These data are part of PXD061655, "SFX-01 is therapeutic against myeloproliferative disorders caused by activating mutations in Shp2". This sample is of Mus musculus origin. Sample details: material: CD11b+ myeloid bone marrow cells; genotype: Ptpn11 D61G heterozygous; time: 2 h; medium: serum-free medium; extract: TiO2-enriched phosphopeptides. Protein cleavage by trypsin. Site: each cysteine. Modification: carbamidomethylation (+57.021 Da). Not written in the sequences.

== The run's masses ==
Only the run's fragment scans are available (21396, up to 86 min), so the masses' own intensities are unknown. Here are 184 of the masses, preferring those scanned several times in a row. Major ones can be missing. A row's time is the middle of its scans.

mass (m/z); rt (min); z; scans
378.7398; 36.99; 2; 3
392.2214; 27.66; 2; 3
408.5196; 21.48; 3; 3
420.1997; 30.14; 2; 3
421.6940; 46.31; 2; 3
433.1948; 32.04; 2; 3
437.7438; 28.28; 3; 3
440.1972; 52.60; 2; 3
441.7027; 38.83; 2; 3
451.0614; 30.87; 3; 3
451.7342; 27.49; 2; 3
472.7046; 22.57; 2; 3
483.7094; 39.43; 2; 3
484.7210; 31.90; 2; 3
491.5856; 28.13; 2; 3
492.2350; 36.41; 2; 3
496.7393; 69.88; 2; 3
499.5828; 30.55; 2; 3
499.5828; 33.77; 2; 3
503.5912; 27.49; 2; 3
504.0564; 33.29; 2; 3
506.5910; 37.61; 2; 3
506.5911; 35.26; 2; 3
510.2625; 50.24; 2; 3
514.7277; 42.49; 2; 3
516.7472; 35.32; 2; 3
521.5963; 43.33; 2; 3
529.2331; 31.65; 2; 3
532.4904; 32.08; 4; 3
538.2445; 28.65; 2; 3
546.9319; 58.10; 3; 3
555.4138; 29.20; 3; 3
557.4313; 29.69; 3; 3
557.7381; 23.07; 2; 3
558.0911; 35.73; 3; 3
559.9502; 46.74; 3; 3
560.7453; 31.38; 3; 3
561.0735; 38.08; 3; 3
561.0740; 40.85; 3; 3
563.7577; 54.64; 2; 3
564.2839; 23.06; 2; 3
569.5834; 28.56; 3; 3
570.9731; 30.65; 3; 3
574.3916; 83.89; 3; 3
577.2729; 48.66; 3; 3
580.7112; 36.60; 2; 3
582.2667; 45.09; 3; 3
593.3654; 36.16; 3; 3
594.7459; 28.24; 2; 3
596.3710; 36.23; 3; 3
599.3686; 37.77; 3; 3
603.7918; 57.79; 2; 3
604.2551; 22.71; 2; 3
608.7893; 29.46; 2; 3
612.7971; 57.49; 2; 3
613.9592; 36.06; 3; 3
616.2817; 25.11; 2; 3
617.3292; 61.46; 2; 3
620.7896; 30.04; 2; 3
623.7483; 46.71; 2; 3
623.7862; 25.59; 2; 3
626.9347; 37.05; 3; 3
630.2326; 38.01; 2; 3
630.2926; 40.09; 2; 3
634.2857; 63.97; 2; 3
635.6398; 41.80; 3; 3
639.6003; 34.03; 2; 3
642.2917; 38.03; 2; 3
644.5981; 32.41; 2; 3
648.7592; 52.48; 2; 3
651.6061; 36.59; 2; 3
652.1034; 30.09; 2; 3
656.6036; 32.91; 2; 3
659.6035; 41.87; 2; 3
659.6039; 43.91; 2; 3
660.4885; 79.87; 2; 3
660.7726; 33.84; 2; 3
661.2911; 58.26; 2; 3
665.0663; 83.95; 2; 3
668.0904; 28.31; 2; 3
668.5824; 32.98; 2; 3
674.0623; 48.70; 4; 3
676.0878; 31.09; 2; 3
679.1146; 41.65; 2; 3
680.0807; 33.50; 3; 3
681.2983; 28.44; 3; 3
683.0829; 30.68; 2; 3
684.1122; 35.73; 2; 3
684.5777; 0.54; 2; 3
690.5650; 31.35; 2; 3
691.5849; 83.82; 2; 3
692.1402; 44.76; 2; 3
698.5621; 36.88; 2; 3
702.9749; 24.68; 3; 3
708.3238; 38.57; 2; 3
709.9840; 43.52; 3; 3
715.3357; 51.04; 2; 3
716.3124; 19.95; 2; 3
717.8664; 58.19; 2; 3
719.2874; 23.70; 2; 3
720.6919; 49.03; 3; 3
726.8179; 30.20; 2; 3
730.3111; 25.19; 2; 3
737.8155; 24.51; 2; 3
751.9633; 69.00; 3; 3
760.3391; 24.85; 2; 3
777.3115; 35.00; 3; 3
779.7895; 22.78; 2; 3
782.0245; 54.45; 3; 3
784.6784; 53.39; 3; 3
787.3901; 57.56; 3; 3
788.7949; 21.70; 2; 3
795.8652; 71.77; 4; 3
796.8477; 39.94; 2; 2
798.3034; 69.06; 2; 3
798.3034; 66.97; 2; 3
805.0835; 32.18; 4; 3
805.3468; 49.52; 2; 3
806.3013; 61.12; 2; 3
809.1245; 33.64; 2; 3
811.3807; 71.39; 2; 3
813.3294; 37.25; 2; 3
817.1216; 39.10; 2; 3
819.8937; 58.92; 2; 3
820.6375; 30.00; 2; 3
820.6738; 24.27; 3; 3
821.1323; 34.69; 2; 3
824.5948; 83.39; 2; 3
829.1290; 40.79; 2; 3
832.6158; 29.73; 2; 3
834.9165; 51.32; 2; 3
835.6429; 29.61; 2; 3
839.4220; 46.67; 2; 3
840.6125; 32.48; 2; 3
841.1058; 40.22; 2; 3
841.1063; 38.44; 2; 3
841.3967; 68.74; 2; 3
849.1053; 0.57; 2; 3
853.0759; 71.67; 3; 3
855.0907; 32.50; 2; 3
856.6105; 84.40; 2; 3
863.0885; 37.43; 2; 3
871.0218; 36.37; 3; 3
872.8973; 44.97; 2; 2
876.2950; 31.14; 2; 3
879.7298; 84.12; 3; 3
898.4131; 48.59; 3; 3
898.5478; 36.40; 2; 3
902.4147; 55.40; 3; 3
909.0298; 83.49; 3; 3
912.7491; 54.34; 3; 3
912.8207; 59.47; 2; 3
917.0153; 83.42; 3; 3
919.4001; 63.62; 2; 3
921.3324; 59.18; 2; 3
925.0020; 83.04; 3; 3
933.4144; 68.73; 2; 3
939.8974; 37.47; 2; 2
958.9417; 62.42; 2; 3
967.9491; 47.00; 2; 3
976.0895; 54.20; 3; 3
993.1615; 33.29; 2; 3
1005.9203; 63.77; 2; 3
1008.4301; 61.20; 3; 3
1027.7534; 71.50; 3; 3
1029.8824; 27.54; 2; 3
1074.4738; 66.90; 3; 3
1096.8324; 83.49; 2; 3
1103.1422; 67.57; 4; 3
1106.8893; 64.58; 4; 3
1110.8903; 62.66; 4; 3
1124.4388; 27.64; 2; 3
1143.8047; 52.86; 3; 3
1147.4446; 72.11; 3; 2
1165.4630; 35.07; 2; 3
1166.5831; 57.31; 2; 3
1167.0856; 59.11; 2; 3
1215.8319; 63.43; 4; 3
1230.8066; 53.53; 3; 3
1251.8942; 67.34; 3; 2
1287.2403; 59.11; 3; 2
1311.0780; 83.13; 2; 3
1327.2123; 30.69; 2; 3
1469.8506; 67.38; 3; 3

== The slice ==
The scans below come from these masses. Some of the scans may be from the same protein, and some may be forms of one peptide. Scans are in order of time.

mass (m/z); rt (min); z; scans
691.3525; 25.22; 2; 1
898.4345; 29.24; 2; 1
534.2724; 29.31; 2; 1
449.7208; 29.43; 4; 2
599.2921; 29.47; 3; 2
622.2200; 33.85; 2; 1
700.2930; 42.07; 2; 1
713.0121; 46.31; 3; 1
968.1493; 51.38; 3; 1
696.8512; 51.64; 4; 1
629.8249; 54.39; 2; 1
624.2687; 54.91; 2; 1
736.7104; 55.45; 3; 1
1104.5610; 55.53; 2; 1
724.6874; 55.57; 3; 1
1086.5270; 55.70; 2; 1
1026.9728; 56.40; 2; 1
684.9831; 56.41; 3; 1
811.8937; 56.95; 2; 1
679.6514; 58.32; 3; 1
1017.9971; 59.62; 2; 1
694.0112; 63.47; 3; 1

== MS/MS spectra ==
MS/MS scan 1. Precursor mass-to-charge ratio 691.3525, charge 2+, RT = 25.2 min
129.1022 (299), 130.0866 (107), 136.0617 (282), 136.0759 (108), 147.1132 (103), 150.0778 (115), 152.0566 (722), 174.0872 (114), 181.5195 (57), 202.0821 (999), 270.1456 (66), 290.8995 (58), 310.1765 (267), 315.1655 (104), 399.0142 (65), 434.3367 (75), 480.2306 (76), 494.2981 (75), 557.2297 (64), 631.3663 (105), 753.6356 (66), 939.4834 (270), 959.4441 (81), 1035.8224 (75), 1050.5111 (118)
Candidates, best first: {"SNIQGNHHALYK": "very high, 99%"}
From: Protein S100-A8 (S100a8, P27005)
Ion assignments:
b2 202.0821
y1-H2O 129.1022
y8 939.4834
y2 310.1765
y9-NH3 1050.5111
a2 174.0872
imm Y 136.0759
y1-NH3 130.0866
y5 631.3663
b3 315.1655
y1 147.1132
b9 959.4441
b9++ 480.2306
y4 494.2981

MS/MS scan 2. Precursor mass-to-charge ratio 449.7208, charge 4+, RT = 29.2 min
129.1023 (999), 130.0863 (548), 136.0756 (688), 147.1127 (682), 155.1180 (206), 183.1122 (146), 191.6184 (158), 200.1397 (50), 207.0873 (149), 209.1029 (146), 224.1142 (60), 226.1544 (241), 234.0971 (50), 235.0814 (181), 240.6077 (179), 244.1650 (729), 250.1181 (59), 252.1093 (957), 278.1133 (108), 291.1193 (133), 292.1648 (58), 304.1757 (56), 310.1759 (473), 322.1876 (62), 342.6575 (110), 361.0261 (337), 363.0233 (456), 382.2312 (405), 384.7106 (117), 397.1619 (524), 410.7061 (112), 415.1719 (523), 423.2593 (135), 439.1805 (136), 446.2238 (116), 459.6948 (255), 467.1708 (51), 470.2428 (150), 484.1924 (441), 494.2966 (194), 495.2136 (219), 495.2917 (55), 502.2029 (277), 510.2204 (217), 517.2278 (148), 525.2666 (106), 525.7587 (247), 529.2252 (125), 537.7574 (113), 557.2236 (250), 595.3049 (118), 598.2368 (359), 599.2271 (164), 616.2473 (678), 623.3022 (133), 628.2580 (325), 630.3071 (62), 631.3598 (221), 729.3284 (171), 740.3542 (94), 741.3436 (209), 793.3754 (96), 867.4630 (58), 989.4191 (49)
Compared with scan 1, the neutral mass is about 414.16 Da heavier. Shared peaks include that scan's y1, y2, y4 and y5. Shifted by that mass: scan 1's b2 to 616.2473 (b5 here), b3 to 729.3284 (b6 here).
Candidates, best first: {"HNYSNIQGNHHALYK": "very high, 99%"}
From: Protein S100-A8 (S100a8, P27005)
Ion assignments:
y1-H2O 129.1023
b2 252.1093
imm Y 136.0756
y1 147.1127
b5 616.2473
y1-NH3 130.0863
b3-H2O 397.1619
b3 415.1719
y2 310.1759
b4-H2O 484.1924
b5-H2O 598.2368
b4 502.2029
y9-NH3++ 525.7587
y5 631.3598
y4 494.2966
b2-NH3 235.0814
b6 729.3284
y8++ 470.2428
HA internal 209.1029
y3 423.2593
y6++ 384.7106
NY internal 278.1133
HAL internal 322.1876
a2 224.1142
NY-CO internal 250.1181
y2-H2O 292.1648
b2-H2O 234.0971

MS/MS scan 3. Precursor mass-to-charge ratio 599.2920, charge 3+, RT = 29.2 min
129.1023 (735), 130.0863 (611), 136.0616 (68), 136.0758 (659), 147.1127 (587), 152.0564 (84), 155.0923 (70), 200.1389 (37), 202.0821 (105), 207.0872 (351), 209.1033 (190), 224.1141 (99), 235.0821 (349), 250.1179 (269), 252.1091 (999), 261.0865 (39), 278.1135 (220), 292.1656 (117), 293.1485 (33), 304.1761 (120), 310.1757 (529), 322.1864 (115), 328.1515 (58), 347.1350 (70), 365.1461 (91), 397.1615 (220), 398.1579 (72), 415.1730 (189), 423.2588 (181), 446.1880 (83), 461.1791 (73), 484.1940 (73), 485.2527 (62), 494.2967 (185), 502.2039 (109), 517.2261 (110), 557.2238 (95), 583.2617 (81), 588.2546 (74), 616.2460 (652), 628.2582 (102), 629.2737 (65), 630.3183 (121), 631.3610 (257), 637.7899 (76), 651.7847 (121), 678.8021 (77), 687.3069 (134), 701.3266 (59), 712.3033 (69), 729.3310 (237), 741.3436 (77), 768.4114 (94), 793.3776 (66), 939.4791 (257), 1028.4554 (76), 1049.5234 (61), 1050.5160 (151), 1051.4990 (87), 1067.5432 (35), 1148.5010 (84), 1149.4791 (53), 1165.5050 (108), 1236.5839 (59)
Same neutral mass as scan 2, at another charge and at about the same time. The peaks in common include that scan's b4, b5, b6, y1, y2, y3, y4 and y5.
Candidates, best first: {"HNYSNIQGNHHALYK": "very high, 99%"}
From: Protein S100-A8 (S100a8, P27005)
Ion assignments:
b2 252.1091
y1-H2O 129.1023
imm Y 136.0758
b5 616.2460
y1-NH3 130.0863
y1 147.1127
y2 310.1757
b2-NH3 235.0821
NY-CO internal 250.1179
y8 939.4791
y5 631.3610
b6 729.3310
b3-H2O 397.1615
NY internal 278.1135
HA internal 209.1033
b3 415.1730
y4 494.2967
y3 423.2588
y9-NH3 1050.5160
b12++ 687.3069
b11++ 651.7847
y2-H2O 292.1656
HAL internal 322.1864
b4 502.2039
b10 1165.5050
SN internal 202.0821
a2 224.1141
y6 768.4114
NYS internal 365.1461
GNHH internal 446.1880
b10++ 583.2617
b12-NH3++ 678.8021
b9 1028.4554
a5 588.2546
b4-H2O 484.1940
NYS-H2O internal 347.1350
b6-NH3 712.3033
HALY internal 485.2527
y9 1067.5432
y2-NH3 293.1485

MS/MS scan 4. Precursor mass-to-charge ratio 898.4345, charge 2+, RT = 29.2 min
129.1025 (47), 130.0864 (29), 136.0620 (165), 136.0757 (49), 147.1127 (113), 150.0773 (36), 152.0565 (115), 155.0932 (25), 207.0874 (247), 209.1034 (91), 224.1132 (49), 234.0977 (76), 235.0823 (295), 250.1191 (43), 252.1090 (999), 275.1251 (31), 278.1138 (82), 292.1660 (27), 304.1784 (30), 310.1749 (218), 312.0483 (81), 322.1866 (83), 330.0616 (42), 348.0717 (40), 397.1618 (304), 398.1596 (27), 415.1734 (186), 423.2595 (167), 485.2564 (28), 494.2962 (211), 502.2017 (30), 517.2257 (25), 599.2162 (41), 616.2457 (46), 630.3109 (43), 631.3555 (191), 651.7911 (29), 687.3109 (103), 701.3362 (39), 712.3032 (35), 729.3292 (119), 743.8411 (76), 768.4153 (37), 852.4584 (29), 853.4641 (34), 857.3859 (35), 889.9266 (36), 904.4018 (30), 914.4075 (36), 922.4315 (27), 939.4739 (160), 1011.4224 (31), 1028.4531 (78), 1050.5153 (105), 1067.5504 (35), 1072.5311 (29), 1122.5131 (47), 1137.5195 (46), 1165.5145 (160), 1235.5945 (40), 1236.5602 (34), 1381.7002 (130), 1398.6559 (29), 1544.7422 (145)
The same neutral mass as scan 3, at another charge and at about the same time. Recurring here: scan 3's y1, y2, y3, y4, y5, y6, y8 and y9.
Candidates, best first: {"HNYSNIQGNHHALYK": "very high, 99%"}
From: Protein S100-A8 (S100a8, P27005)
Ion assignments:
b2 252.1090
b3-H2O 397.1618
b2-NH3 235.0823
y2 310.1749
y4 494.2962
y5 631.3555
b3 415.1734
y3 423.2595
b10 1165.5145
y8 939.4739
y13 1544.7422
y12 1381.7002
b6 729.3292
y1 147.1127
y9-NH3 1050.5153
b12++ 687.3109
HA internal 209.1034
HAL internal 322.1866
NY internal 278.1138
b9 1028.4531
b2-H2O 234.0977
b13++ 743.8411
a2 224.1132
imm Y 136.0757
y1-H2O 129.1025
a10 1137.5195
b5 616.2457
NY-CO internal 250.1191
b5-NH3 599.2162
a6 701.3362
y6 768.4153
b8 914.4075
parent-NH3++ 889.9266
y9 1067.5504
b7 857.3859
b6-NH3 712.3032
HH internal 275.1251
b9-NH3 1011.4224
b4 502.2017
y1-NH3 130.0864
b11++ 651.7911
y2-H2O 292.1660

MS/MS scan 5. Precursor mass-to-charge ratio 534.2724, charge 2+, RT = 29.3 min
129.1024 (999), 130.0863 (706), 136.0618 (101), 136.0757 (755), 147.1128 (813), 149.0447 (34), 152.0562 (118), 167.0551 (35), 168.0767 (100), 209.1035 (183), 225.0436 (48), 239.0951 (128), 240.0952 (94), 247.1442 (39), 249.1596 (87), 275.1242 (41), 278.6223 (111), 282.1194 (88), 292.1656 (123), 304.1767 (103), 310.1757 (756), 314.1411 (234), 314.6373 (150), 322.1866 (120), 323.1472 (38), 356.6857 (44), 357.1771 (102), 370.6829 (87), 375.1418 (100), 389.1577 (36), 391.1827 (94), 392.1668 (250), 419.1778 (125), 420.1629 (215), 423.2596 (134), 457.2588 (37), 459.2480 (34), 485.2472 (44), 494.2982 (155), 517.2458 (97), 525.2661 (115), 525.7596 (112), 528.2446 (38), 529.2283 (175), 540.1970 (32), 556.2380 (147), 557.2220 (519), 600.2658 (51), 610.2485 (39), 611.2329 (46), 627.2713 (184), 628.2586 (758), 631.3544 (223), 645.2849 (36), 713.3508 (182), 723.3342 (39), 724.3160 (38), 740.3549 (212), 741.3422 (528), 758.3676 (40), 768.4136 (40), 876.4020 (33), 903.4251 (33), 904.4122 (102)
Relative to scan 1, the neutral mass is about 314.16 Da lighter. Recurring here: that scan's y1, y2, y4 and y5. Shifted by that mass, divided by the ion's charge: scan 1's b9 to 645.2849 (b6 here), b9++ to 323.1472 (b6++ here).
Candidates, best first: {"QGNHHALYK": "very high, 99%"}
From: Protein S100-A8 (S100a8, P27005)
Ion assignments:
y1-H2O 129.1024
y1 147.1128
b6-NH3 628.2586
y2 310.1757
imm Y 136.0757
y1-NH3 130.0863
b7-NH3 741.3422
b5-NH3 557.2220
b6-H2O++ 314.1411
y5 631.3544
b4-NH3 420.1629
b7-H2O 740.3549
b6-H2O 627.2713
HA internal 209.1035
y4 494.2982
b5-H2O 556.2380
y3 423.2596
b4-H2O 419.1778
y2-H2O 292.1656
HAL internal 322.1866
parent-H2O++ 525.2661
parent-NH3++ 525.7596
b5-H2O++ 278.6223
b8-NH3 904.4122
b2-H2O 168.0767
b3-H2O 282.1194
b7-H2O++ 370.6829
HALY internal 485.2472
HH internal 275.1242
y6 768.4136
b7 758.3676
b6++ 323.1472
b6 645.2849
HHAL internal 459.2480
b8-H2O 903.4251

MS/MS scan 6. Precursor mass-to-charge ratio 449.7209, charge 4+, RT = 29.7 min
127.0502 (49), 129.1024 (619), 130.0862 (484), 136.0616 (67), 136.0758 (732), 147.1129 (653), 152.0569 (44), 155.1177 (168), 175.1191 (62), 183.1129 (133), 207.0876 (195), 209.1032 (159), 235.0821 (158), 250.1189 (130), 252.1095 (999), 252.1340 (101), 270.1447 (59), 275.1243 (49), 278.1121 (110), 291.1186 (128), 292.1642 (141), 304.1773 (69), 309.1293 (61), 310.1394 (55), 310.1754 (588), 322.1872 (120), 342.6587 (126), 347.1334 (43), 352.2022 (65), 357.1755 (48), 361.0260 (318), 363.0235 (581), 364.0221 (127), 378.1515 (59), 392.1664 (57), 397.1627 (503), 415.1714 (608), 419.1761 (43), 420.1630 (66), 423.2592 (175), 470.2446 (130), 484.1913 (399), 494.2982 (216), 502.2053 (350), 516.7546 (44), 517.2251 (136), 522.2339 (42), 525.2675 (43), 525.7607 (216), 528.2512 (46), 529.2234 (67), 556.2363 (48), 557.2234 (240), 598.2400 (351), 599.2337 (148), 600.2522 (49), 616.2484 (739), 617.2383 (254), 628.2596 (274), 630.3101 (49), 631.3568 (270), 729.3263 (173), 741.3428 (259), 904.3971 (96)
Same neutral mass as scan 4, in a different charge state and at about the same time. Recurring here: that scan's b4, b5, b6, y1, y2, y3, y4 and y5.
Candidates, best first: {"HNYSNIQGNHHALYK": "very high, 99%"}
From: Protein S100-A8 (S100a8, P27005)
Ion assignments:
b2 252.1095
b5 616.2484
imm Y 136.0758
y1 147.1129
y1-H2O 129.1024
b3 415.1714
y2 310.1754
b3-H2O 397.1627
y1-NH3 130.0862
b4-H2O 484.1913
b5-H2O 598.2400
b4 502.2053
y5 631.3568
y4 494.2982
y9-NH3++ 525.7607
y3 423.2592
b6 729.3263
HA internal 209.1032
b2-NH3 235.0821
y2-H2O 292.1642
NY-CO internal 250.1189
y8++ 470.2446
HAL internal 322.1872
NY internal 278.1121
GNH internal 309.1293
HH internal 275.1243

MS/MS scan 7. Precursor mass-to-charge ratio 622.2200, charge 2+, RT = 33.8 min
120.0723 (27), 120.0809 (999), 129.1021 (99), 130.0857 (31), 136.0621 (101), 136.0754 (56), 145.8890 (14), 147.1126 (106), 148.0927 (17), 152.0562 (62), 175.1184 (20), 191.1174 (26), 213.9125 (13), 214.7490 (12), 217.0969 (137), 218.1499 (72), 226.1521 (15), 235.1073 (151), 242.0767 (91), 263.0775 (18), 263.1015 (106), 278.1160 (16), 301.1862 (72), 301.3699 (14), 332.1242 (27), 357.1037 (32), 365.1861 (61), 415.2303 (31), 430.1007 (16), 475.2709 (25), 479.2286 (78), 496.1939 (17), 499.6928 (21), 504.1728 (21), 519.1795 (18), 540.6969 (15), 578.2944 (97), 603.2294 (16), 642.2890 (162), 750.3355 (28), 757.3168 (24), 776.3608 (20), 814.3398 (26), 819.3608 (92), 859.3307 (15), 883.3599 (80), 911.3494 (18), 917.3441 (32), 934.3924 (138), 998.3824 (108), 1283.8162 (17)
Candidates, best first: {"FDS[+79.9663]GDYNM[+15.9949]AK": "very high, 99%"}
From: cAMP-regulated phosphoprotein 19 (Arpp19, P56212) (or a close relative)
Ion assignments:
imm F 120.0809
y5 642.2890
a2 235.1073
y9-H3PO4 998.3824
b2 263.1015
y1 147.1126
y1-H2O 129.1021
y5-CH4SO 578.2944
y8-H3PO4 883.3599
y4 479.2286
y2 218.1499
y3-CH4SO 301.1862
y3 365.1861
imm Y 136.0754
y8-CH4SO 917.3441
y4-CH4SO 415.2303
y1-NH3 130.0857
b3-H3PO4 332.1242
y7 814.3398
y6 757.3168
y9-H3PO4++ 499.6928
b5-H3PO4 504.1728
b3 430.1007
YN internal 278.1160

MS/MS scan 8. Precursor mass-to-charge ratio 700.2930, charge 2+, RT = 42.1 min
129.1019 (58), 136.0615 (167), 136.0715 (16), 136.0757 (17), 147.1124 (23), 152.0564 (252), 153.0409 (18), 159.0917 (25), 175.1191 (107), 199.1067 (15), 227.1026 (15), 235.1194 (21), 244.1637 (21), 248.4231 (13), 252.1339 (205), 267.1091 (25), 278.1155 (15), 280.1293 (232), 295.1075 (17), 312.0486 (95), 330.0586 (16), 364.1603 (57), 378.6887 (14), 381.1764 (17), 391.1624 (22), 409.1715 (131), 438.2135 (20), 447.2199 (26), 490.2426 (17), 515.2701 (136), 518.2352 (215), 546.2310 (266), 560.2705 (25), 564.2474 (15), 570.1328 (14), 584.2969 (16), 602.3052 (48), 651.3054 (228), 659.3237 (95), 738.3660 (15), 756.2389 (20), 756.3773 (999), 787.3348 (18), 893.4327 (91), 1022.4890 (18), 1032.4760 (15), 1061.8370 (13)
Candidates, best first: {"[+42.0106]-AS[+79.9663]PEHPGSPGWR": "very high, 99%"}
From: Sorting nexin-20 (Snx20, Q9D2Y5)
Ion assignments:
y7 756.3773
b5-H3PO4 546.2310
b3-H3PO4 280.1293
parent-H3PO4++ 651.3054
PEHPG internal 518.2352
y4 515.2701
b4-H3PO4 409.1715
y1 175.1191
y6 659.3237
y8 893.4327
PEH internal 364.1603
y5 602.3052
y8++ 447.2199
y10++ 560.2705
EH internal 267.1091
imm W 159.0917
HP internal 235.1194
y8-H2O++ 438.2135
b8-H3PO4 787.3348
y9 1022.4890
y5-H2O 584.2969
y7-H2O 738.3660
PE internal 227.1026
PE-CO internal 199.1067
b11-H3PO4++ 564.2474
y7++ 378.6887

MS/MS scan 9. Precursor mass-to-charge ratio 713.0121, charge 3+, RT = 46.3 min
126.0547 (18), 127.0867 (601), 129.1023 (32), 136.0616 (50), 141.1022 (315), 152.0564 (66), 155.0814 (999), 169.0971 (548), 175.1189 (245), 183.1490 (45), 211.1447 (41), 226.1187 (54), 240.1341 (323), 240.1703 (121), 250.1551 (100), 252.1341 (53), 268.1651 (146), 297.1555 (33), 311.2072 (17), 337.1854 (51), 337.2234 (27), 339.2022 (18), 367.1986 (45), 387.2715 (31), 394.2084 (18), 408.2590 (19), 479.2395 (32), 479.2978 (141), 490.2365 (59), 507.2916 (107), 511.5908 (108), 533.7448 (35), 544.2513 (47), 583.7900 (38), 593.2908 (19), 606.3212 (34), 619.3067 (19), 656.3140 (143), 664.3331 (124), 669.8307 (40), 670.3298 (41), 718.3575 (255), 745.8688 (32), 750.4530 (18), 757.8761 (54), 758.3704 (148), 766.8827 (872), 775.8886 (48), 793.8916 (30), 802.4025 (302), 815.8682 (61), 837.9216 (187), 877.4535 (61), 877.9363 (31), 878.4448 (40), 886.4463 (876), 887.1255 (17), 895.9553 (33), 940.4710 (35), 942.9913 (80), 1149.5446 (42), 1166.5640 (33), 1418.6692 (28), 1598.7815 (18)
Candidates, best first: {"GPLPAAPPTAPERQPS[+79.9663]WER": "very high, 99%"}
From: Reticulon-4 (Rtn4, Q99P72)
Ion assignments:
b2 155.0814
y16-H3PO4++ 886.4463
y13-H3PO4++ 766.8827
a2 127.0867
PA internal 169.0971
PAA internal 240.1341
PA-CO internal 141.1022
y14-H3PO4++ 802.4025
y12-H3PO4++ 718.3575
y1 175.1189
y15-H3PO4++ 837.9216
b3 268.1651
y5-H3PO4 656.3140
a6 479.2978
a3 240.1703
b6 507.2916
b3-H2O 250.1551
y17-H3PO4++ 942.9913
y13++ 815.8682
y3 490.2365
QP internal 226.1187
PAAP internal 337.1854
APPT internal 367.1986
PL-CO internal 183.1490
y11-H3PO4++ 13C 670.3298
PL internal 211.1447
y11-H3PO4++ 669.8307
y9-H3PO4++ 583.7900
y7-H3PO4 940.4710
y9-H3PO4 1166.5640
y10-H3PO4++ 619.3067
PPTAPE internal 593.2908

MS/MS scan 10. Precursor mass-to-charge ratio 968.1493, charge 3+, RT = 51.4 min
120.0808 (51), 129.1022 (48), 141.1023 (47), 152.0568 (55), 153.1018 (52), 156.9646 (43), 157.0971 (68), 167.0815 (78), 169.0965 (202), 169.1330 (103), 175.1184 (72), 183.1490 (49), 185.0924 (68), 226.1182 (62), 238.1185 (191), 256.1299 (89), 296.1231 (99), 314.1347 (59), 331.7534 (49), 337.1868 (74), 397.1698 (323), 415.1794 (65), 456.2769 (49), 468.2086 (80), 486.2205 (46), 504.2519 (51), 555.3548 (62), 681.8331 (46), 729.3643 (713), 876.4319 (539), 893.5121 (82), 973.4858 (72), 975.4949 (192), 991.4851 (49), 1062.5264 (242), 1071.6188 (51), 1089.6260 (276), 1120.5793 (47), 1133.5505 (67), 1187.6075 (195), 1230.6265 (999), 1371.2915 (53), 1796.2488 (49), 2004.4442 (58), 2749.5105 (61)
Candidates, best first: {"KVEVVS[+79.9663]PATPVPSETAPASVFPQNGSAR": "moderate, 80%", "KVEVVSPAT[+79.9663]PVPSETAPASVFPQNGSAR": "very low, 5%"}
From: Histone acetyltransferase KAT5 (Kat5, Q8CHK4)
Ion assignments for the first candidate:
y12 1230.6265
y7 729.3643
y8 876.4319
b11-H3PO4 1089.6260
y10 1062.5264
PA internal 169.0965
b11 1187.6075
y9 975.4949
PAS-H2O internal 238.1185
PSE-H2O internal 296.1231
PAS internal 256.1299
b9-H3PO4 893.5121
PS-H2O internal 167.0815
y1 175.1184
b9-H2O 973.4858
PS internal 185.0924
PS-CO internal 157.0971
y11 1133.5505
PSET internal 415.1794
b5 555.3548
PQ internal 226.1182
PSE internal 314.1347
imm F 120.0808
y5 504.2519
b4 456.2769
b9 991.4851
PA-CO internal 141.1023
PSETA internal 486.2205

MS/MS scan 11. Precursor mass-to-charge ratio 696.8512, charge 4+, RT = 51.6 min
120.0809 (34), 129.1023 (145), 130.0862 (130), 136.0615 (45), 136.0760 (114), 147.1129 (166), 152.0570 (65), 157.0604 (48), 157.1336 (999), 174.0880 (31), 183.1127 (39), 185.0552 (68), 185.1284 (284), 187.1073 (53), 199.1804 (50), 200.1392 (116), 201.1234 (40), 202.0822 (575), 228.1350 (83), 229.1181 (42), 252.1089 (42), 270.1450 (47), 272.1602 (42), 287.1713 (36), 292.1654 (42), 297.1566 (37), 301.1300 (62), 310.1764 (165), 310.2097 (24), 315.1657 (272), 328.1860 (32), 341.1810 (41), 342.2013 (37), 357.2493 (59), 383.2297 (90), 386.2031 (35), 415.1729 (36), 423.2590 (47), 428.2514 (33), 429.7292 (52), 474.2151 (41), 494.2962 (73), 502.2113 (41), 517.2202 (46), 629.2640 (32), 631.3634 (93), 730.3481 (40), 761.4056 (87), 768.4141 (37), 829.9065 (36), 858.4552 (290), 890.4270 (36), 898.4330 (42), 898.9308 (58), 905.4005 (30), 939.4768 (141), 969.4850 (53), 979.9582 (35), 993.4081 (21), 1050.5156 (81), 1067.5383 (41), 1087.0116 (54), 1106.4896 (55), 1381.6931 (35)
Against scan 6, this peptide measures about 988.52 Da heavier. Shared peaks include scan 6's y1, y2, y3 and y4.
Candidates, best first: {"ALSNLIDVYHNYSNIQGNHHALYK": "very high, 99%"}
From: Protein S100-A8 (S100a8, P27005)
Ion assignments:
a2 157.1336
SN internal 202.0822
b2 185.1284
LSN internal 315.1657
y1 147.1129
y2 310.1764
y1-H2O 129.1023
y8 939.4768
y1-NH3 130.0862
NL-CO internal 200.1392
imm Y 136.0760
NL internal 228.1350
y9-NH3 1050.5156
y4 494.2962
YH internal 301.1300
y15++ 13C 898.9308
y18++ 1087.0116
y3 423.2590
HN internal 252.1089
b3 272.1602
y15++ 898.4330
ID internal 229.1181
y2-H2O 292.1654
y9 1067.5383
LS internal 201.1234
LS-H2O internal 183.1127
LID internal 342.2013
LSN-H2O internal 297.1566
y6 768.4141
YHN internal 415.1729
y14++ 829.9065
y16++ 979.9582
b4 386.2031
y12 1381.6931
LSNL internal 428.2514
IDV internal 328.1860
SN-CO internal 174.0880

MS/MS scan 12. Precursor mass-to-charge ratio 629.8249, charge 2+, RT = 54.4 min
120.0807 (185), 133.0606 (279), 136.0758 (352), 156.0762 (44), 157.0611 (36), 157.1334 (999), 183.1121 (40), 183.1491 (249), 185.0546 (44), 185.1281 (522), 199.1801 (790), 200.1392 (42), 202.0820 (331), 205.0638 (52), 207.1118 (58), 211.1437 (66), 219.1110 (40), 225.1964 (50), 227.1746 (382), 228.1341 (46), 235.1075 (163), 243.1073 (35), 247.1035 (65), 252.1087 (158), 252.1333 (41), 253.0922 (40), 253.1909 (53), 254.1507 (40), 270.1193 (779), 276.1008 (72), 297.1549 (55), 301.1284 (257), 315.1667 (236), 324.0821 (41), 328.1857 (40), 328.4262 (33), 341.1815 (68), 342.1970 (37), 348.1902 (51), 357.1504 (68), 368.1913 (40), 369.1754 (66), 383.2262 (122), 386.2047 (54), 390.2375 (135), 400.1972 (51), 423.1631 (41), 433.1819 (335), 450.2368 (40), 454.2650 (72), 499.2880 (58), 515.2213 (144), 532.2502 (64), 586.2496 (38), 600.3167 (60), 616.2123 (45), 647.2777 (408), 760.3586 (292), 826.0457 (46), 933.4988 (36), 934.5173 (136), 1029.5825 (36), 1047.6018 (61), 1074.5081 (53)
Candidates, best first: {"ALSNLIDVYHN": "very high, 99%"}
From: Protein S100-A8 (S100a8, P27005)
Ion assignments:
a2 157.1334
LI-CO internal 199.1801
y2 270.1193
b2 185.1281
y5 647.2777
LI internal 227.1746
imm Y 136.0758
y3 433.1819
SN internal 202.0820
y6 760.3586
y1 133.0606
YH internal 301.1284
LSN internal 315.1667
y2-H2O 252.1087
y4-NH3 515.2213
b4-NH3 369.1754
y4 532.2502
b5 499.2880
LSN-H2O internal 297.1549
b4 386.2047
VYH internal 400.1972
NL internal 228.1341
NL-CO internal 200.1392
b4-H2O 368.1913
y2-NH3 253.0922
IDV internal 328.1857
b3-H2O 254.1507

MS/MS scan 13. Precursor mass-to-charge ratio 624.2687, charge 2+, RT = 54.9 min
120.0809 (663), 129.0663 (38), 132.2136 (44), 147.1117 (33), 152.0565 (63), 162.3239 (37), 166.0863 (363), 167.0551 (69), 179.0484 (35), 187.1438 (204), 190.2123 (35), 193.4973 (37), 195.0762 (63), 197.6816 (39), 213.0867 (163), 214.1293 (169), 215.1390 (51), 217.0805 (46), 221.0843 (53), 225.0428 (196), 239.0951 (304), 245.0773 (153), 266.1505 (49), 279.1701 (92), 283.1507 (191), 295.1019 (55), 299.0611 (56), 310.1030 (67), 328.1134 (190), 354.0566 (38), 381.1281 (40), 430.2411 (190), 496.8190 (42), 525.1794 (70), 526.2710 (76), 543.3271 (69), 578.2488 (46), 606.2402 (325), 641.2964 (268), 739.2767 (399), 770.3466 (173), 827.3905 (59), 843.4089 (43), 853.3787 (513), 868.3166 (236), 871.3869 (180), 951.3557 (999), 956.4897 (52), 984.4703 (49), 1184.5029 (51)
Candidates, best first: {"RGS[+79.9663]GSVDETLF": "very high, 98%"}
From: Reticulon-4 (Rtn4, Q99P72)
Ion assignments:
b9-H2O 951.3557
imm F 120.0809
b7 739.2767
y1 166.0863
b6-H2O 606.2402
b7-H3PO4 641.2964
b8 868.3166
TL-CO internal 187.1438
b3-H3PO4 283.1507
b9-H3PO4 871.3869
b8-H3PO4 770.3466
b2 214.1293
DE internal 245.0773
y2 279.1701
b6-H3PO4 526.2710
b5 525.1794
TL internal 215.1390
b10-H3PO4 984.4703
DE-CO internal 217.0805
b3 381.1281

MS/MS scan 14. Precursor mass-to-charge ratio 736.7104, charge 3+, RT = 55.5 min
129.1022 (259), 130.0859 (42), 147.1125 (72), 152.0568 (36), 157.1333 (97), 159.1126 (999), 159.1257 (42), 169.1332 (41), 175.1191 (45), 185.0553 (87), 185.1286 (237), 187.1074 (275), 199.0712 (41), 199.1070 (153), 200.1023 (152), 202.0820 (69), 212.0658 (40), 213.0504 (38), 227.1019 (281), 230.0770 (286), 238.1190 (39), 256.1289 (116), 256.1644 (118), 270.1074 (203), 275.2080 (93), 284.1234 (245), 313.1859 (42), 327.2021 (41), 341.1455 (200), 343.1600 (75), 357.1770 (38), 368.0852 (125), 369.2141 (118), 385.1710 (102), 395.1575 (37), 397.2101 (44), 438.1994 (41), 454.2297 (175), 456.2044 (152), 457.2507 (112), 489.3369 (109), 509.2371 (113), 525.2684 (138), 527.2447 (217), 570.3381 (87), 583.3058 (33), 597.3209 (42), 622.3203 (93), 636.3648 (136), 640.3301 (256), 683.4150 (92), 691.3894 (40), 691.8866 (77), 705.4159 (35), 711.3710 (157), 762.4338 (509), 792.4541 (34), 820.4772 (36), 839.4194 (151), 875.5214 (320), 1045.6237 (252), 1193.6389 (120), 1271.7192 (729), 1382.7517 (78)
Candidates, best first: {"SVS[+79.9663]EAALAQPEGLLGTDTLKK": "high, 85%", "S[+79.9663]VSEAALAQPEGLLGTDTLKK": "very low, 10%"}
From: Hormone-sensitive lipase (Lipe, P54310)
Ion assignments for the first candidate:
a2 159.1126
y12 1271.7192
y7 762.4338
y8 875.5214
PE internal 227.1019
b2 187.1074
y1-H2O 129.1022
b7-H3PO4 640.3301
y10 1045.6237
PEG internal 284.1234
AL internal 185.1286
b6-H3PO4 527.2447
b8-H3PO4 711.3710
PE-CO internal 199.1070
AQ internal 200.1023
b5-H3PO4 456.2044
b9-H3PO4 839.4194
y12++ 636.3648
S[+79.9663]EA internal 368.0852
AAL internal 256.1644
b3-H3PO4 256.1289
y4 489.3369
b4-H3PO4 385.1710
AL-CO internal 157.1333
y2 275.2080
y13-NH3 1382.7517
y13-NH3++ 691.8866
y1 147.1125
PEGL internal 397.2101
y1-NH3 130.0859
LAQ internal 313.1859
AALA internal 327.2021
y13-H2O++ 691.3894
y6 705.4159
y15++ 792.4541

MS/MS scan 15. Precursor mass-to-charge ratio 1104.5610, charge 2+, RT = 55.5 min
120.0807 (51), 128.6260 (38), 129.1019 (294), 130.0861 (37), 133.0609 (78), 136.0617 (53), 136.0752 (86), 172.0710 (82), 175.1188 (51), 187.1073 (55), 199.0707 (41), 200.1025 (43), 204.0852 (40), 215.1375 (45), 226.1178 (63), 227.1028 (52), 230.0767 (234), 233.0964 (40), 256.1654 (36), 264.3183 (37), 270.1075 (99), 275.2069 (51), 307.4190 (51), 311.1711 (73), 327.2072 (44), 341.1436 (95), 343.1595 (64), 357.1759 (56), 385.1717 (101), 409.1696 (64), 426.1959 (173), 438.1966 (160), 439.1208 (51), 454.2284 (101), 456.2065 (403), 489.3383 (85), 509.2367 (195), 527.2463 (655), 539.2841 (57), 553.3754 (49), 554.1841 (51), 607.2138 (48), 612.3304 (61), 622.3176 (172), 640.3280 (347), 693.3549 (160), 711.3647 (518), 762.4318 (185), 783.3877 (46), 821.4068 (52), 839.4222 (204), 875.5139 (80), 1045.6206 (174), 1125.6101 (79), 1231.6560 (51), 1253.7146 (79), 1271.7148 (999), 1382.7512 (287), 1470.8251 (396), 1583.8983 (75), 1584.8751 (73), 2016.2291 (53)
The same neutral mass as scan 14, at another charge and at about the same time. The peaks in common include scan 14's b2, y2, y4, y7, y8, y10 and y12.
Candidates, best first: {"SVS[+79.9663]EAALAQPEGLLGTDTLKK": "low, 60%", "S[+79.9663]VSEAALAQPEGLLGTDTLKK": "low, 40%"}
From: Hormone-sensitive lipase (Lipe, P54310)
Ion assignments for the first candidate:
y12 1271.7148
b6-H3PO4 527.2463
b8-H3PO4 711.3647
b5-H3PO4 456.2065
b7-H3PO4 640.3280
y1-H2O 129.1019
y13-NH3 1382.7512
b9-H3PO4 839.4222
y7 762.4318
y10 1045.6206
AQPE internal 426.1959
b4-H3PO4 385.1717
y4 489.3383
y8 875.5139
y12-H2O 1253.7146
y15 1583.8983
QP internal 226.1178
b2 187.1073
PE internal 227.1028
S[+79.9663]EAA internal 439.1208
b5 554.1841
y2 275.2069
b6-H2O 607.2138
TL internal 215.1375
AQ internal 200.1025
y1-NH3 130.0861
AAL internal 256.1654

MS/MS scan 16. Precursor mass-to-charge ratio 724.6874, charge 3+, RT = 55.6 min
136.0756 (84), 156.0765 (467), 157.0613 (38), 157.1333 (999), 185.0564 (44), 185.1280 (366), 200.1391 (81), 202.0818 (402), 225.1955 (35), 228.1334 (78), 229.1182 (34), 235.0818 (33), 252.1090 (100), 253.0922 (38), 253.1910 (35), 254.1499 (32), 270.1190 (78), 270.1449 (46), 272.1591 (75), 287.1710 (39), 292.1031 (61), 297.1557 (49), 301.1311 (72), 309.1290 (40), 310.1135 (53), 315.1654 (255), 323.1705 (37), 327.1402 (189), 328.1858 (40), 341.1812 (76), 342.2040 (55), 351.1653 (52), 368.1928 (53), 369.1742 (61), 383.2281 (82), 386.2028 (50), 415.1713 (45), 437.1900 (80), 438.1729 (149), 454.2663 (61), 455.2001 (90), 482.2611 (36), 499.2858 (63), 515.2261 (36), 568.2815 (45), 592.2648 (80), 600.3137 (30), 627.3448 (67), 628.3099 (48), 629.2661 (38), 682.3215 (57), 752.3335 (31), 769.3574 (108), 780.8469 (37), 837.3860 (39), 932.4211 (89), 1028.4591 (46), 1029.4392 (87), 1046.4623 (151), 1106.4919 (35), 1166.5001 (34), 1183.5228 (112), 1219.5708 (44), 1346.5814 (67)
Compared with scan 11, the neutral mass is about 612.34 Da lighter. Recurring here: that scan's b2, b3 and b4. Shifted by that mass, divided by the ion's charge: that scan's y6 to 156.0765 (y1 here), y8 to 327.1402 (y3 here), y9 to 455.2001 (y4 here), y12 to 769.3574 (y7 here), y15++ to 592.2648 (y10++ here).
Candidates, best first: {"ALSNLIDVYHNYSNIQGNH": "very high, 99%"}
From: Protein S100-A8 (S100a8, P27005)
Ion assignments:
a2 157.1333
y1 156.0765
SN internal 202.0818
b2 185.1280
LSN internal 315.1654
y3 327.1402
y9 1046.4623
y4-NH3 438.1729
y10 1183.5228
y7 769.3574
y2-H2O 252.1090
y4 455.2001
y8 932.4211
y9-NH3 1029.4392
imm Y 136.0756
NL-CO internal 200.1391
y4-H2O 437.1900
y10++ 592.2648
y2 270.1190
NL internal 228.1334
b3 272.1591
YH internal 301.1311
y11 1346.5814
b5 499.2858
b4-NH3 369.1742
y6 682.3215
LID internal 342.2040
y3-NH3 310.1135
b4-H2O 368.1928
b4 386.2028
LSN-H2O internal 297.1557
y9-H2O 1028.4591
YHN internal 415.1713
y5 568.2815
IDV internal 328.1858
y3-H2O 309.1290
y14++ 837.3860
y2-NH3 253.0922
y13++ 780.8469
y9-NH3++ 515.2261
b5-NH3 482.2611
y10-NH3 1166.5001
ID internal 229.1182
b3-H2O 254.1499
y7-NH3 752.3335

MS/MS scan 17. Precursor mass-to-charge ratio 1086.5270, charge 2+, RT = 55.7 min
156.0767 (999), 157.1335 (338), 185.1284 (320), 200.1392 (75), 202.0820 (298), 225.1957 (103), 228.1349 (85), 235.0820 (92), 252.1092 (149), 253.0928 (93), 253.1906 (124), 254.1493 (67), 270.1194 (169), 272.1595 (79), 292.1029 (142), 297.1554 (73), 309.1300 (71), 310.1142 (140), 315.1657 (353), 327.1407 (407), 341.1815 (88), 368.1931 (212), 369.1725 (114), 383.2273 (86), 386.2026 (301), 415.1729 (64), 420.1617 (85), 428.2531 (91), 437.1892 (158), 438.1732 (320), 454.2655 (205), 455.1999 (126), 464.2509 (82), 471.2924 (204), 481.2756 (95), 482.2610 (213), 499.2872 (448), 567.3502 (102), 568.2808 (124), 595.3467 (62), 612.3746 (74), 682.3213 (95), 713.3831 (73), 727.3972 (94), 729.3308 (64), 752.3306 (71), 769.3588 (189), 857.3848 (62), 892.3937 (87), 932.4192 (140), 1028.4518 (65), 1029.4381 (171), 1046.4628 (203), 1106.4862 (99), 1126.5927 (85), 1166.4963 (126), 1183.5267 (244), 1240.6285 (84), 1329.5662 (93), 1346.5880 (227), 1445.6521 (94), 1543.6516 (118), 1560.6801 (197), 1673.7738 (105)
Same neutral mass as scan 16, in a different charge state and at about the same time. Shared peaks include that scan's y4, y5, y6, y7, y8, y9, y10 and y11.
Candidates, best first: {"ALSNLIDVYHNYSNIQGNH": "very high, 99%"}
From: Protein S100-A8 (S100a8, P27005)
Ion assignments:
y1 156.0767
b5 499.2872
y3 327.1407
LSN internal 315.1657
a2 157.1335
y4-NH3 438.1732
b2 185.1284
b4 386.2026
SN internal 202.0820
y10 1183.5267
y11 1346.5880
b5-NH3 482.2610
b4-H2O 368.1931
a5 471.2924
y9 1046.4628
y13 1560.6801
y7 769.3588
y9-NH3 1029.4381
y2 270.1194
y4-H2O 437.1892
y2-H2O 252.1092
y8 932.4192
y3-NH3 310.1142
y10-NH3 1166.4963
y4 455.1999
y5 568.2808
y13-NH3 1543.6516
b4-NH3 369.1725
y14 1673.7738
b5-H2O 481.2756
y6 682.3213
b7 727.3972
y12 1445.6521
y2-NH3 253.0928
y11-NH3 1329.5662
LSNL internal 428.2531
b10 1126.5927
NL internal 228.1349
b11 1240.6285
b3 272.1595
NL-CO internal 200.1392
b6 612.3746
LSN-H2O internal 297.1554
y7-NH3 752.3306
y3-H2O 309.1300
b3-H2O 254.1493
y9-H2O 1028.4518
YHN internal 415.1729
b6-NH3 595.3467

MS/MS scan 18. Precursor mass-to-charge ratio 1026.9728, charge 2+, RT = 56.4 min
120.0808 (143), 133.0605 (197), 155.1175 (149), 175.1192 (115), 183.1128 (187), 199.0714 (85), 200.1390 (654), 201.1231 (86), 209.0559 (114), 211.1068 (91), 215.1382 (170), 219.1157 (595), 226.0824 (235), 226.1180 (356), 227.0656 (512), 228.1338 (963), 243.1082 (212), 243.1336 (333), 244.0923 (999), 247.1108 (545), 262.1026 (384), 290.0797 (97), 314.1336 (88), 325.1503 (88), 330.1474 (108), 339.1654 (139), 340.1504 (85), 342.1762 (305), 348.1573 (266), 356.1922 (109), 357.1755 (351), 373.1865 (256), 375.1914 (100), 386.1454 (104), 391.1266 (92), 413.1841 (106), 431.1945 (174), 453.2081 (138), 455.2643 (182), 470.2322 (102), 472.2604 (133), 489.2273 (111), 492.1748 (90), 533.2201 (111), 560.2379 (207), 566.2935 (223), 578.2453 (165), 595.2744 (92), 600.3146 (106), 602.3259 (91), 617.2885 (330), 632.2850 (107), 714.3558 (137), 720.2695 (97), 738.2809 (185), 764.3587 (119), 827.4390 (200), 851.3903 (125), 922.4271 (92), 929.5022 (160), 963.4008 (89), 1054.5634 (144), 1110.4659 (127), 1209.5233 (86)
Candidates, best first: {"M[+15.9949]VTTECPQFVQNINIEN": "very high, 99%"}
From: Protein S100-A8 (S100a8, P27005)
Ion assignments:
y2-H2O 244.0923
a2 219.1157
b2 247.1108
y2 262.1026
y3-H2O 357.1755
VQN internal 342.1762
b3 348.1573
PQF internal 373.1865
b5-H2O 560.2379
y1 133.0605
b2-CH4SO 183.1128
b6 738.2809
b4-H2O 431.1945
b5 578.2453
imm F 120.0808
PQFVQN internal 714.3558
b9 1110.4659
y4 489.2273
CPQF internal 533.2201
QNI internal 356.1922
b3-H2O 330.1474
PQFVQ internal 600.3146
CPQ internal 386.1454
QNIN internal 470.2322
y3 375.1914
b6-H2O 720.2695
TEC internal 391.1266
y5 602.3259
TTEC internal 492.1748
b8 963.4008
b10 1209.5233

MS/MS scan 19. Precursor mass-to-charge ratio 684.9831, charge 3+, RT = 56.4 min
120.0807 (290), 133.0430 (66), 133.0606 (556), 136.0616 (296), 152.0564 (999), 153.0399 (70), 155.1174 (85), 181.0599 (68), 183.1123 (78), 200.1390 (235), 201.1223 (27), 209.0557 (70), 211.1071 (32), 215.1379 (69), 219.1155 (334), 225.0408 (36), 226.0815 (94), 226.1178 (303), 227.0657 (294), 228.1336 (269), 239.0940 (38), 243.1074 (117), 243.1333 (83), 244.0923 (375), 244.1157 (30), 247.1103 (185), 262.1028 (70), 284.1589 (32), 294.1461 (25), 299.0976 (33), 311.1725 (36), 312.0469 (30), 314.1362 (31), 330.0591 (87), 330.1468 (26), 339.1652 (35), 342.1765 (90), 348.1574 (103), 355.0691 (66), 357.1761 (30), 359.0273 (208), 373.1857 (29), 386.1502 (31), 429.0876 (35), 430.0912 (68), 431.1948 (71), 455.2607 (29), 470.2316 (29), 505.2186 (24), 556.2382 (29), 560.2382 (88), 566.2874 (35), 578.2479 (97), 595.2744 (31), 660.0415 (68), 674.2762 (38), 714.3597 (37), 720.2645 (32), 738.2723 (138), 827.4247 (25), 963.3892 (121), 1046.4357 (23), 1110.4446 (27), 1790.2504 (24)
Same neutral mass as scan 18, at another charge and at about the same time. The peaks in common include that scan's b2, b3, b5, b6, b8, y1 and y2.
Candidates, best first: {"M[+15.9949]VTTECPQFVQNINIEN": "very high, 99%"}
From: Protein S100-A8 (S100a8, P27005)
Ion assignments:
y1 133.0606
y2-H2O 244.0923
a2 219.1155
imm F 120.0807
b2 247.1103
b6 738.2723
b8 963.3892
b3 348.1574
b5 578.2479
VQN internal 342.1765
b5-H2O 560.2382
b2-CH4SO 183.1123
b4-H2O 431.1948
y2 262.1028
imm C(cam) 133.0430
b6-CH4SO 674.2762
PQFVQN internal 714.3597
b3-CH4SO 284.1589
b6-H2O 720.2645
CPQ internal 386.1502
y3-H2O 357.1761
PQF internal 373.1857
VQNI internal 455.2607
QNIN internal 470.2316
b3-H2O 330.1468

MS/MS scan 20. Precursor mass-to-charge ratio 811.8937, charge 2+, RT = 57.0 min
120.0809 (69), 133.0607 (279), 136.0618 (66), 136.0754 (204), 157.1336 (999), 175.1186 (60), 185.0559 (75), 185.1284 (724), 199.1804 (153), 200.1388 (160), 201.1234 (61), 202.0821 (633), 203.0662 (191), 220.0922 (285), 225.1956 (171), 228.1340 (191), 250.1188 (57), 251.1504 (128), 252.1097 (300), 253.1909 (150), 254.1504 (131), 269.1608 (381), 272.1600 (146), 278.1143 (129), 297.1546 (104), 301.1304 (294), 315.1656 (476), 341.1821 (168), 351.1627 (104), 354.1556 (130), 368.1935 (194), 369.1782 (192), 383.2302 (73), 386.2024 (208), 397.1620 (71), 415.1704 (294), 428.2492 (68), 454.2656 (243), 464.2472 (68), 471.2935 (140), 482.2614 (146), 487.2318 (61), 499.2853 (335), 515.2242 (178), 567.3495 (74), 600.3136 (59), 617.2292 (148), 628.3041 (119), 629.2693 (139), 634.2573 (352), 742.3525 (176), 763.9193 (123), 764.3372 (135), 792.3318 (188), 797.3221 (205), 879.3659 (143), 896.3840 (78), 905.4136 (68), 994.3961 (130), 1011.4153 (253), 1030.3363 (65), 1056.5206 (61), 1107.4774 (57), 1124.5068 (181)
Against scan 12, the neutral mass is about 364.14 Da heavier. Shared peaks include scan 12's b2, b4, b5 and y1. Shifted by that mass: that scan's y2 to 634.2573 (y5 here), y3 to 797.3221 (y6 here), y4 to 896.3840 (y7 here), y5 to 1011.4153 (y8 here), y6 to 1124.5068 (y9 here).
Candidates, best first: {"ALSNLIDVYHNYSN": "very high, 99%"}
From: Protein S100-A8 (S100a8, P27005)
Ion assignments:
a2 157.1336
b2 185.1284
y2-H2O 202.0821
LSN internal 315.1656
y5 634.2573
b5 499.2853
HN internal 252.1097
YH internal 301.1304
YHN internal 415.1704
y2 220.0922
y1 133.0607
y8 1011.4153
b4 386.2024
y6 797.3221
imm Y 136.0754
b4-H2O 368.1935
b4-NH3 369.1782
NL internal 228.1340
y2-NH3 203.0662
y9 1124.5068
DVYH internal 515.2242
NL-CO internal 200.1388
y5-NH3 617.2292
b3 272.1600
b5-NH3 482.2614
y7-NH3 879.3659
a5 471.2935
b3-H2O 254.1504
y8-NH3 994.3961
NY internal 278.1143
LSN-H2O internal 297.1546
y7 896.3840
LSNL internal 428.2492
LS internal 201.1234
y9-NH3 1107.4774
NY-CO internal 250.1188

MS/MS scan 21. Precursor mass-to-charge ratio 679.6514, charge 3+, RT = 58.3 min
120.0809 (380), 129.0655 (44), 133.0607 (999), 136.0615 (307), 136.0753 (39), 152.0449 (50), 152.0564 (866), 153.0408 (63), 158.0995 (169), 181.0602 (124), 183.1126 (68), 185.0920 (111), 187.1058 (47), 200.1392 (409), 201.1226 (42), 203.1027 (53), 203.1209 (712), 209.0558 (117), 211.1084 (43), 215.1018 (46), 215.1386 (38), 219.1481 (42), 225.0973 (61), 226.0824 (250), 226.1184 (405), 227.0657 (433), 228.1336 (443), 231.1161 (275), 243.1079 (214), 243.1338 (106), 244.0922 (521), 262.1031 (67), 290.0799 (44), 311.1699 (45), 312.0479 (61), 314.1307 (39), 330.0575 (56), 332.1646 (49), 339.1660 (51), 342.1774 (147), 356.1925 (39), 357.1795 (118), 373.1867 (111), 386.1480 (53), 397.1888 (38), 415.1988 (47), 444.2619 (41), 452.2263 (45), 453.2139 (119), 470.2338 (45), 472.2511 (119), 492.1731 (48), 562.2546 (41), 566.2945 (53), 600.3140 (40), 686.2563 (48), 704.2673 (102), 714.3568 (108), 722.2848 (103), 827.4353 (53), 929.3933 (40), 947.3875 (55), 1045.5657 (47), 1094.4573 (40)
Compared with scan 19, this peptide measures about 16.00 Da lighter. The peaks in common include that scan's y1 and y2. Moved by the same mass: that scan's b2 to 231.1161, b3 to 332.1646, b5 to 562.2546, b6 to 722.2848, b8 to 947.3875.
Candidates, best first: {"MVTTECPQFVQNINIEN": "very high, 99%"}
From: Protein S100-A8 (S100a8, P27005)
Ion assignments:
y1 133.0607
a2 203.1209
y2-H2O 244.0922
imm F 120.0809
b2 231.1161
VQN internal 342.1774
y3-H2O 357.1795
PQF internal 373.1867
PQFVQN internal 714.3568
b6 722.2848
b6-H2O 704.2673
y2 262.1031
b8 947.3875
CPQ internal 386.1480
b3 332.1646
TTEC internal 492.1731
b4-H2O 415.1988
QNIN internal 470.2338
b5 562.2546
b8-H2O 929.3933
b9 1094.4573
PQFVQ internal 600.3140
QNI internal 356.1925

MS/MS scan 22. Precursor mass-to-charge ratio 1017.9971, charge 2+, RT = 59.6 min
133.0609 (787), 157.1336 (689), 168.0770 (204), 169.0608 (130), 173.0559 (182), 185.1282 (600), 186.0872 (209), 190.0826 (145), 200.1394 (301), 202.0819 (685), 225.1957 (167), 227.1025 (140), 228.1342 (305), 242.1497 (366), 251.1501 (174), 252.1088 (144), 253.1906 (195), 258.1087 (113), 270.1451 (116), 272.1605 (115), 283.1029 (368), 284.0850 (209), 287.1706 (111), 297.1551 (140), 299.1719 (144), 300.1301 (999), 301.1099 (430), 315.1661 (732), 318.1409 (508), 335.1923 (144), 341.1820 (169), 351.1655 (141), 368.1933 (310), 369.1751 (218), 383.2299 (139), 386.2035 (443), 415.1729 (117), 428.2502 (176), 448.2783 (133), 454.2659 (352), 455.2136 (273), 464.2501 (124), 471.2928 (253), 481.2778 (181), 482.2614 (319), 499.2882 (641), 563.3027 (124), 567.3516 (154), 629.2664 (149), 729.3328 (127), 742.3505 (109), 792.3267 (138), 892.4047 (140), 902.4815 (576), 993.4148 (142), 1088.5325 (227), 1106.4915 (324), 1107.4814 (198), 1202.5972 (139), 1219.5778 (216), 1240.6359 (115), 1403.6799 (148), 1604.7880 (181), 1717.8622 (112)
Compared with scan 17, this peptide measures about 137.06 Da lighter. The peaks in common include scan 17's b2, b3, b4, b5 and b11. Shifted by that mass: that scan's y2 to 133.0609 (y1 here), y3 to 190.0826 (y2 here), y4 to 318.1409 (y3 here).
Candidates, best first: {"ALSNLIDVYHNYSNIQGN": "very high, 99%"}
From: Protein S100-A8 (S100a8, P27005)
Ion assignments:
y3-H2O 300.1301
y1 133.0609
LSN internal 315.1661
a2 157.1336
b5 499.2882
b2 185.1282
y3 318.1409
b4 386.2035
b5-NH3 482.2614
b4-H2O 368.1933
a5 471.2928
b4-NH3 369.1751
y2-NH3 173.0559
b5-H2O 481.2778
LSNL internal 428.2502
y2 190.0826
IQG internal 299.1719
LSN-H2O internal 297.1551
YHN internal 415.1729
b11 1240.6359
b3 272.1605
b15 1717.8622

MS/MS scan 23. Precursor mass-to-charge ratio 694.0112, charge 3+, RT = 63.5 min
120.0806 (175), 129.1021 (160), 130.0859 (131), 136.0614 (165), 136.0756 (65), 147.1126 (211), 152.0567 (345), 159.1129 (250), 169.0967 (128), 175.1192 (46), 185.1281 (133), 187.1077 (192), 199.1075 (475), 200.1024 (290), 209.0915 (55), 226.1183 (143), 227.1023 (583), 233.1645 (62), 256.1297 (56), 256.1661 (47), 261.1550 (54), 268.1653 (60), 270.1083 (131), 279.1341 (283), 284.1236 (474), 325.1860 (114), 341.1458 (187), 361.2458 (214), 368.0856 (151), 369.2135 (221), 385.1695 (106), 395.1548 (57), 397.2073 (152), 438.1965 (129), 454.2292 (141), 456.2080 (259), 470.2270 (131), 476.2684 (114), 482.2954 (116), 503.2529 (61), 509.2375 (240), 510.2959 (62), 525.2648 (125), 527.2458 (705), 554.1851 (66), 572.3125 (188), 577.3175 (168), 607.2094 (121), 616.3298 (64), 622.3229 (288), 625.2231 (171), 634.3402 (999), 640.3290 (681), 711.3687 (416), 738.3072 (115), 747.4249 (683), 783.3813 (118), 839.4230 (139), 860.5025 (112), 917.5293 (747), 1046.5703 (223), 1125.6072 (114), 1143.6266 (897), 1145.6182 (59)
Compared with scan 14, this peptide measures about 128.10 Da lighter. Shared peaks include that scan's b2 and y1. Shifted by that mass: scan 14's y4 to 361.2458 (y3 here), y6 to 577.3175 (y5 here), y7 to 634.3402 (y6 here), y8 to 747.4249 (y7 here), y10 to 917.5293 (y9 here).
Candidates, best first: {"SVS[+79.9663]EAALAQPEGLLGTDTLK": "moderate, 75%", "S[+79.9663]VSEAALAQPEGLLGTDTLK": "very low, 20%"}
From: Hormone-sensitive lipase (Lipe, P54310)
Ion assignments for the first candidate:
y6 634.3402
y11 1143.6266
y9 917.5293
b6-H3PO4 527.2458
y7 747.4249
b7-H3PO4 640.3290
PE internal 227.1023
PE-CO internal 199.1075
PEG internal 284.1236
b8-H3PO4 711.3687
AQ internal 200.1024
b5-H3PO4 456.2080
a2 159.1129
y10 1046.5703
y3 361.2458
y1 147.1126
b2 187.1077
y11++ 572.3125
b6 625.2231
y5 577.3175
y1-H2O 129.1021
PEGL internal 397.2073
S[+79.9663]EA internal 368.0856
QP internal 226.1183
b9-H3PO4 839.4230
AL internal 185.1281
y1-NH3 130.0859
b2-H2O 169.0967
b6-H2O 607.2094
b7 738.3072
y11-H2O 1125.6072
y4 476.2684
y8 860.5025
b4-H3PO4 385.1695
b5 554.1851
y6-H2O 616.3298
b3-H3PO4 256.1297
PE-H2O internal 209.0915
AAL internal 256.1661

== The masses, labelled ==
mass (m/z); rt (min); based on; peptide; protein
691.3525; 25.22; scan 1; SNIQGNHHALYK; S100a8
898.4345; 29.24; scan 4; HNYSNIQGNHHALYK; S100a8
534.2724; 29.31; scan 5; QGNHHALYK; S100a8
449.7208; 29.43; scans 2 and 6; HNYSNIQGNHHALYK; S100a8
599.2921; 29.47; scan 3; HNYSNIQGNHHALYK; S100a8
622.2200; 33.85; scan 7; FDS[+79.9663]GDYNM[+15.9949]AK; Arpp19 (or a close relative)
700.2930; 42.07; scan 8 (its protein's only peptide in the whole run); [+42.0106]-AS[+79.9663]PEHPGSPGWR; Snx20 (rests on one peptide)
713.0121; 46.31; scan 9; GPLPAAPPTAPERQPS[+79.9663]WER; Rtn4
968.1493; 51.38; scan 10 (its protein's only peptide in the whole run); KVEVVS[+79.9663]PATPVPSETAPASVFPQNGSAR (site uncertain); Kat5 (rests on one peptide)
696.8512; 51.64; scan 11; ALSNLIDVYHNYSNIQGNHHALYK; S100a8
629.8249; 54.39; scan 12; ALSNLIDVYHN; S100a8
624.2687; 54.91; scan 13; RGS[+79.9663]GSVDETLF; Rtn4
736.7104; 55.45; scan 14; SVS[+79.9663]EAALAQPEGLLGTDTLKK (site uncertain); Lipe
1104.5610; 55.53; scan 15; SVS[+79.9663]EAALAQPEGLLGTDTLKK (site uncertain); Lipe
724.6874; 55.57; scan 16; ALSNLIDVYHNYSNIQGNH; S100a8
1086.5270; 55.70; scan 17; ALSNLIDVYHNYSNIQGNH; S100a8
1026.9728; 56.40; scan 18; M[+15.9949]VTTECPQFVQNINIEN; S100a8
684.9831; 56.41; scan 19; M[+15.9949]VTTECPQFVQNINIEN; S100a8
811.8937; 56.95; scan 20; ALSNLIDVYHNYSN; S100a8
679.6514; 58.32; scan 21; MVTTECPQFVQNINIEN; S100a8
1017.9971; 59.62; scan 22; ALSNLIDVYHNYSNIQGN; S100a8
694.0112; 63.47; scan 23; SVS[+79.9663]EAALAQPEGLLGTDTLK (site uncertain); Lipe

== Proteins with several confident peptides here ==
- Scans 1, 2, 3, 4, 5, 6, 11, 12, 16, 17, 18, 19, 20, 21 and 22: 9 peptides of Protein S100-A8 (S100a8, P27005). These scans cover residues 8-31 and 37-53 of its 89 residues.
- Scans 9 and 13: 2 peptides of Reticulon-4 (Rtn4, Q99P72). These scans cover residues 90-108 and 163-173 of its 1162 residues.
- Scans 14, 15 and 23: 2 peptides of Hormone-sensitive lipase (Lipe, P54310). These scans cover residues 557-577 of its 759 residues.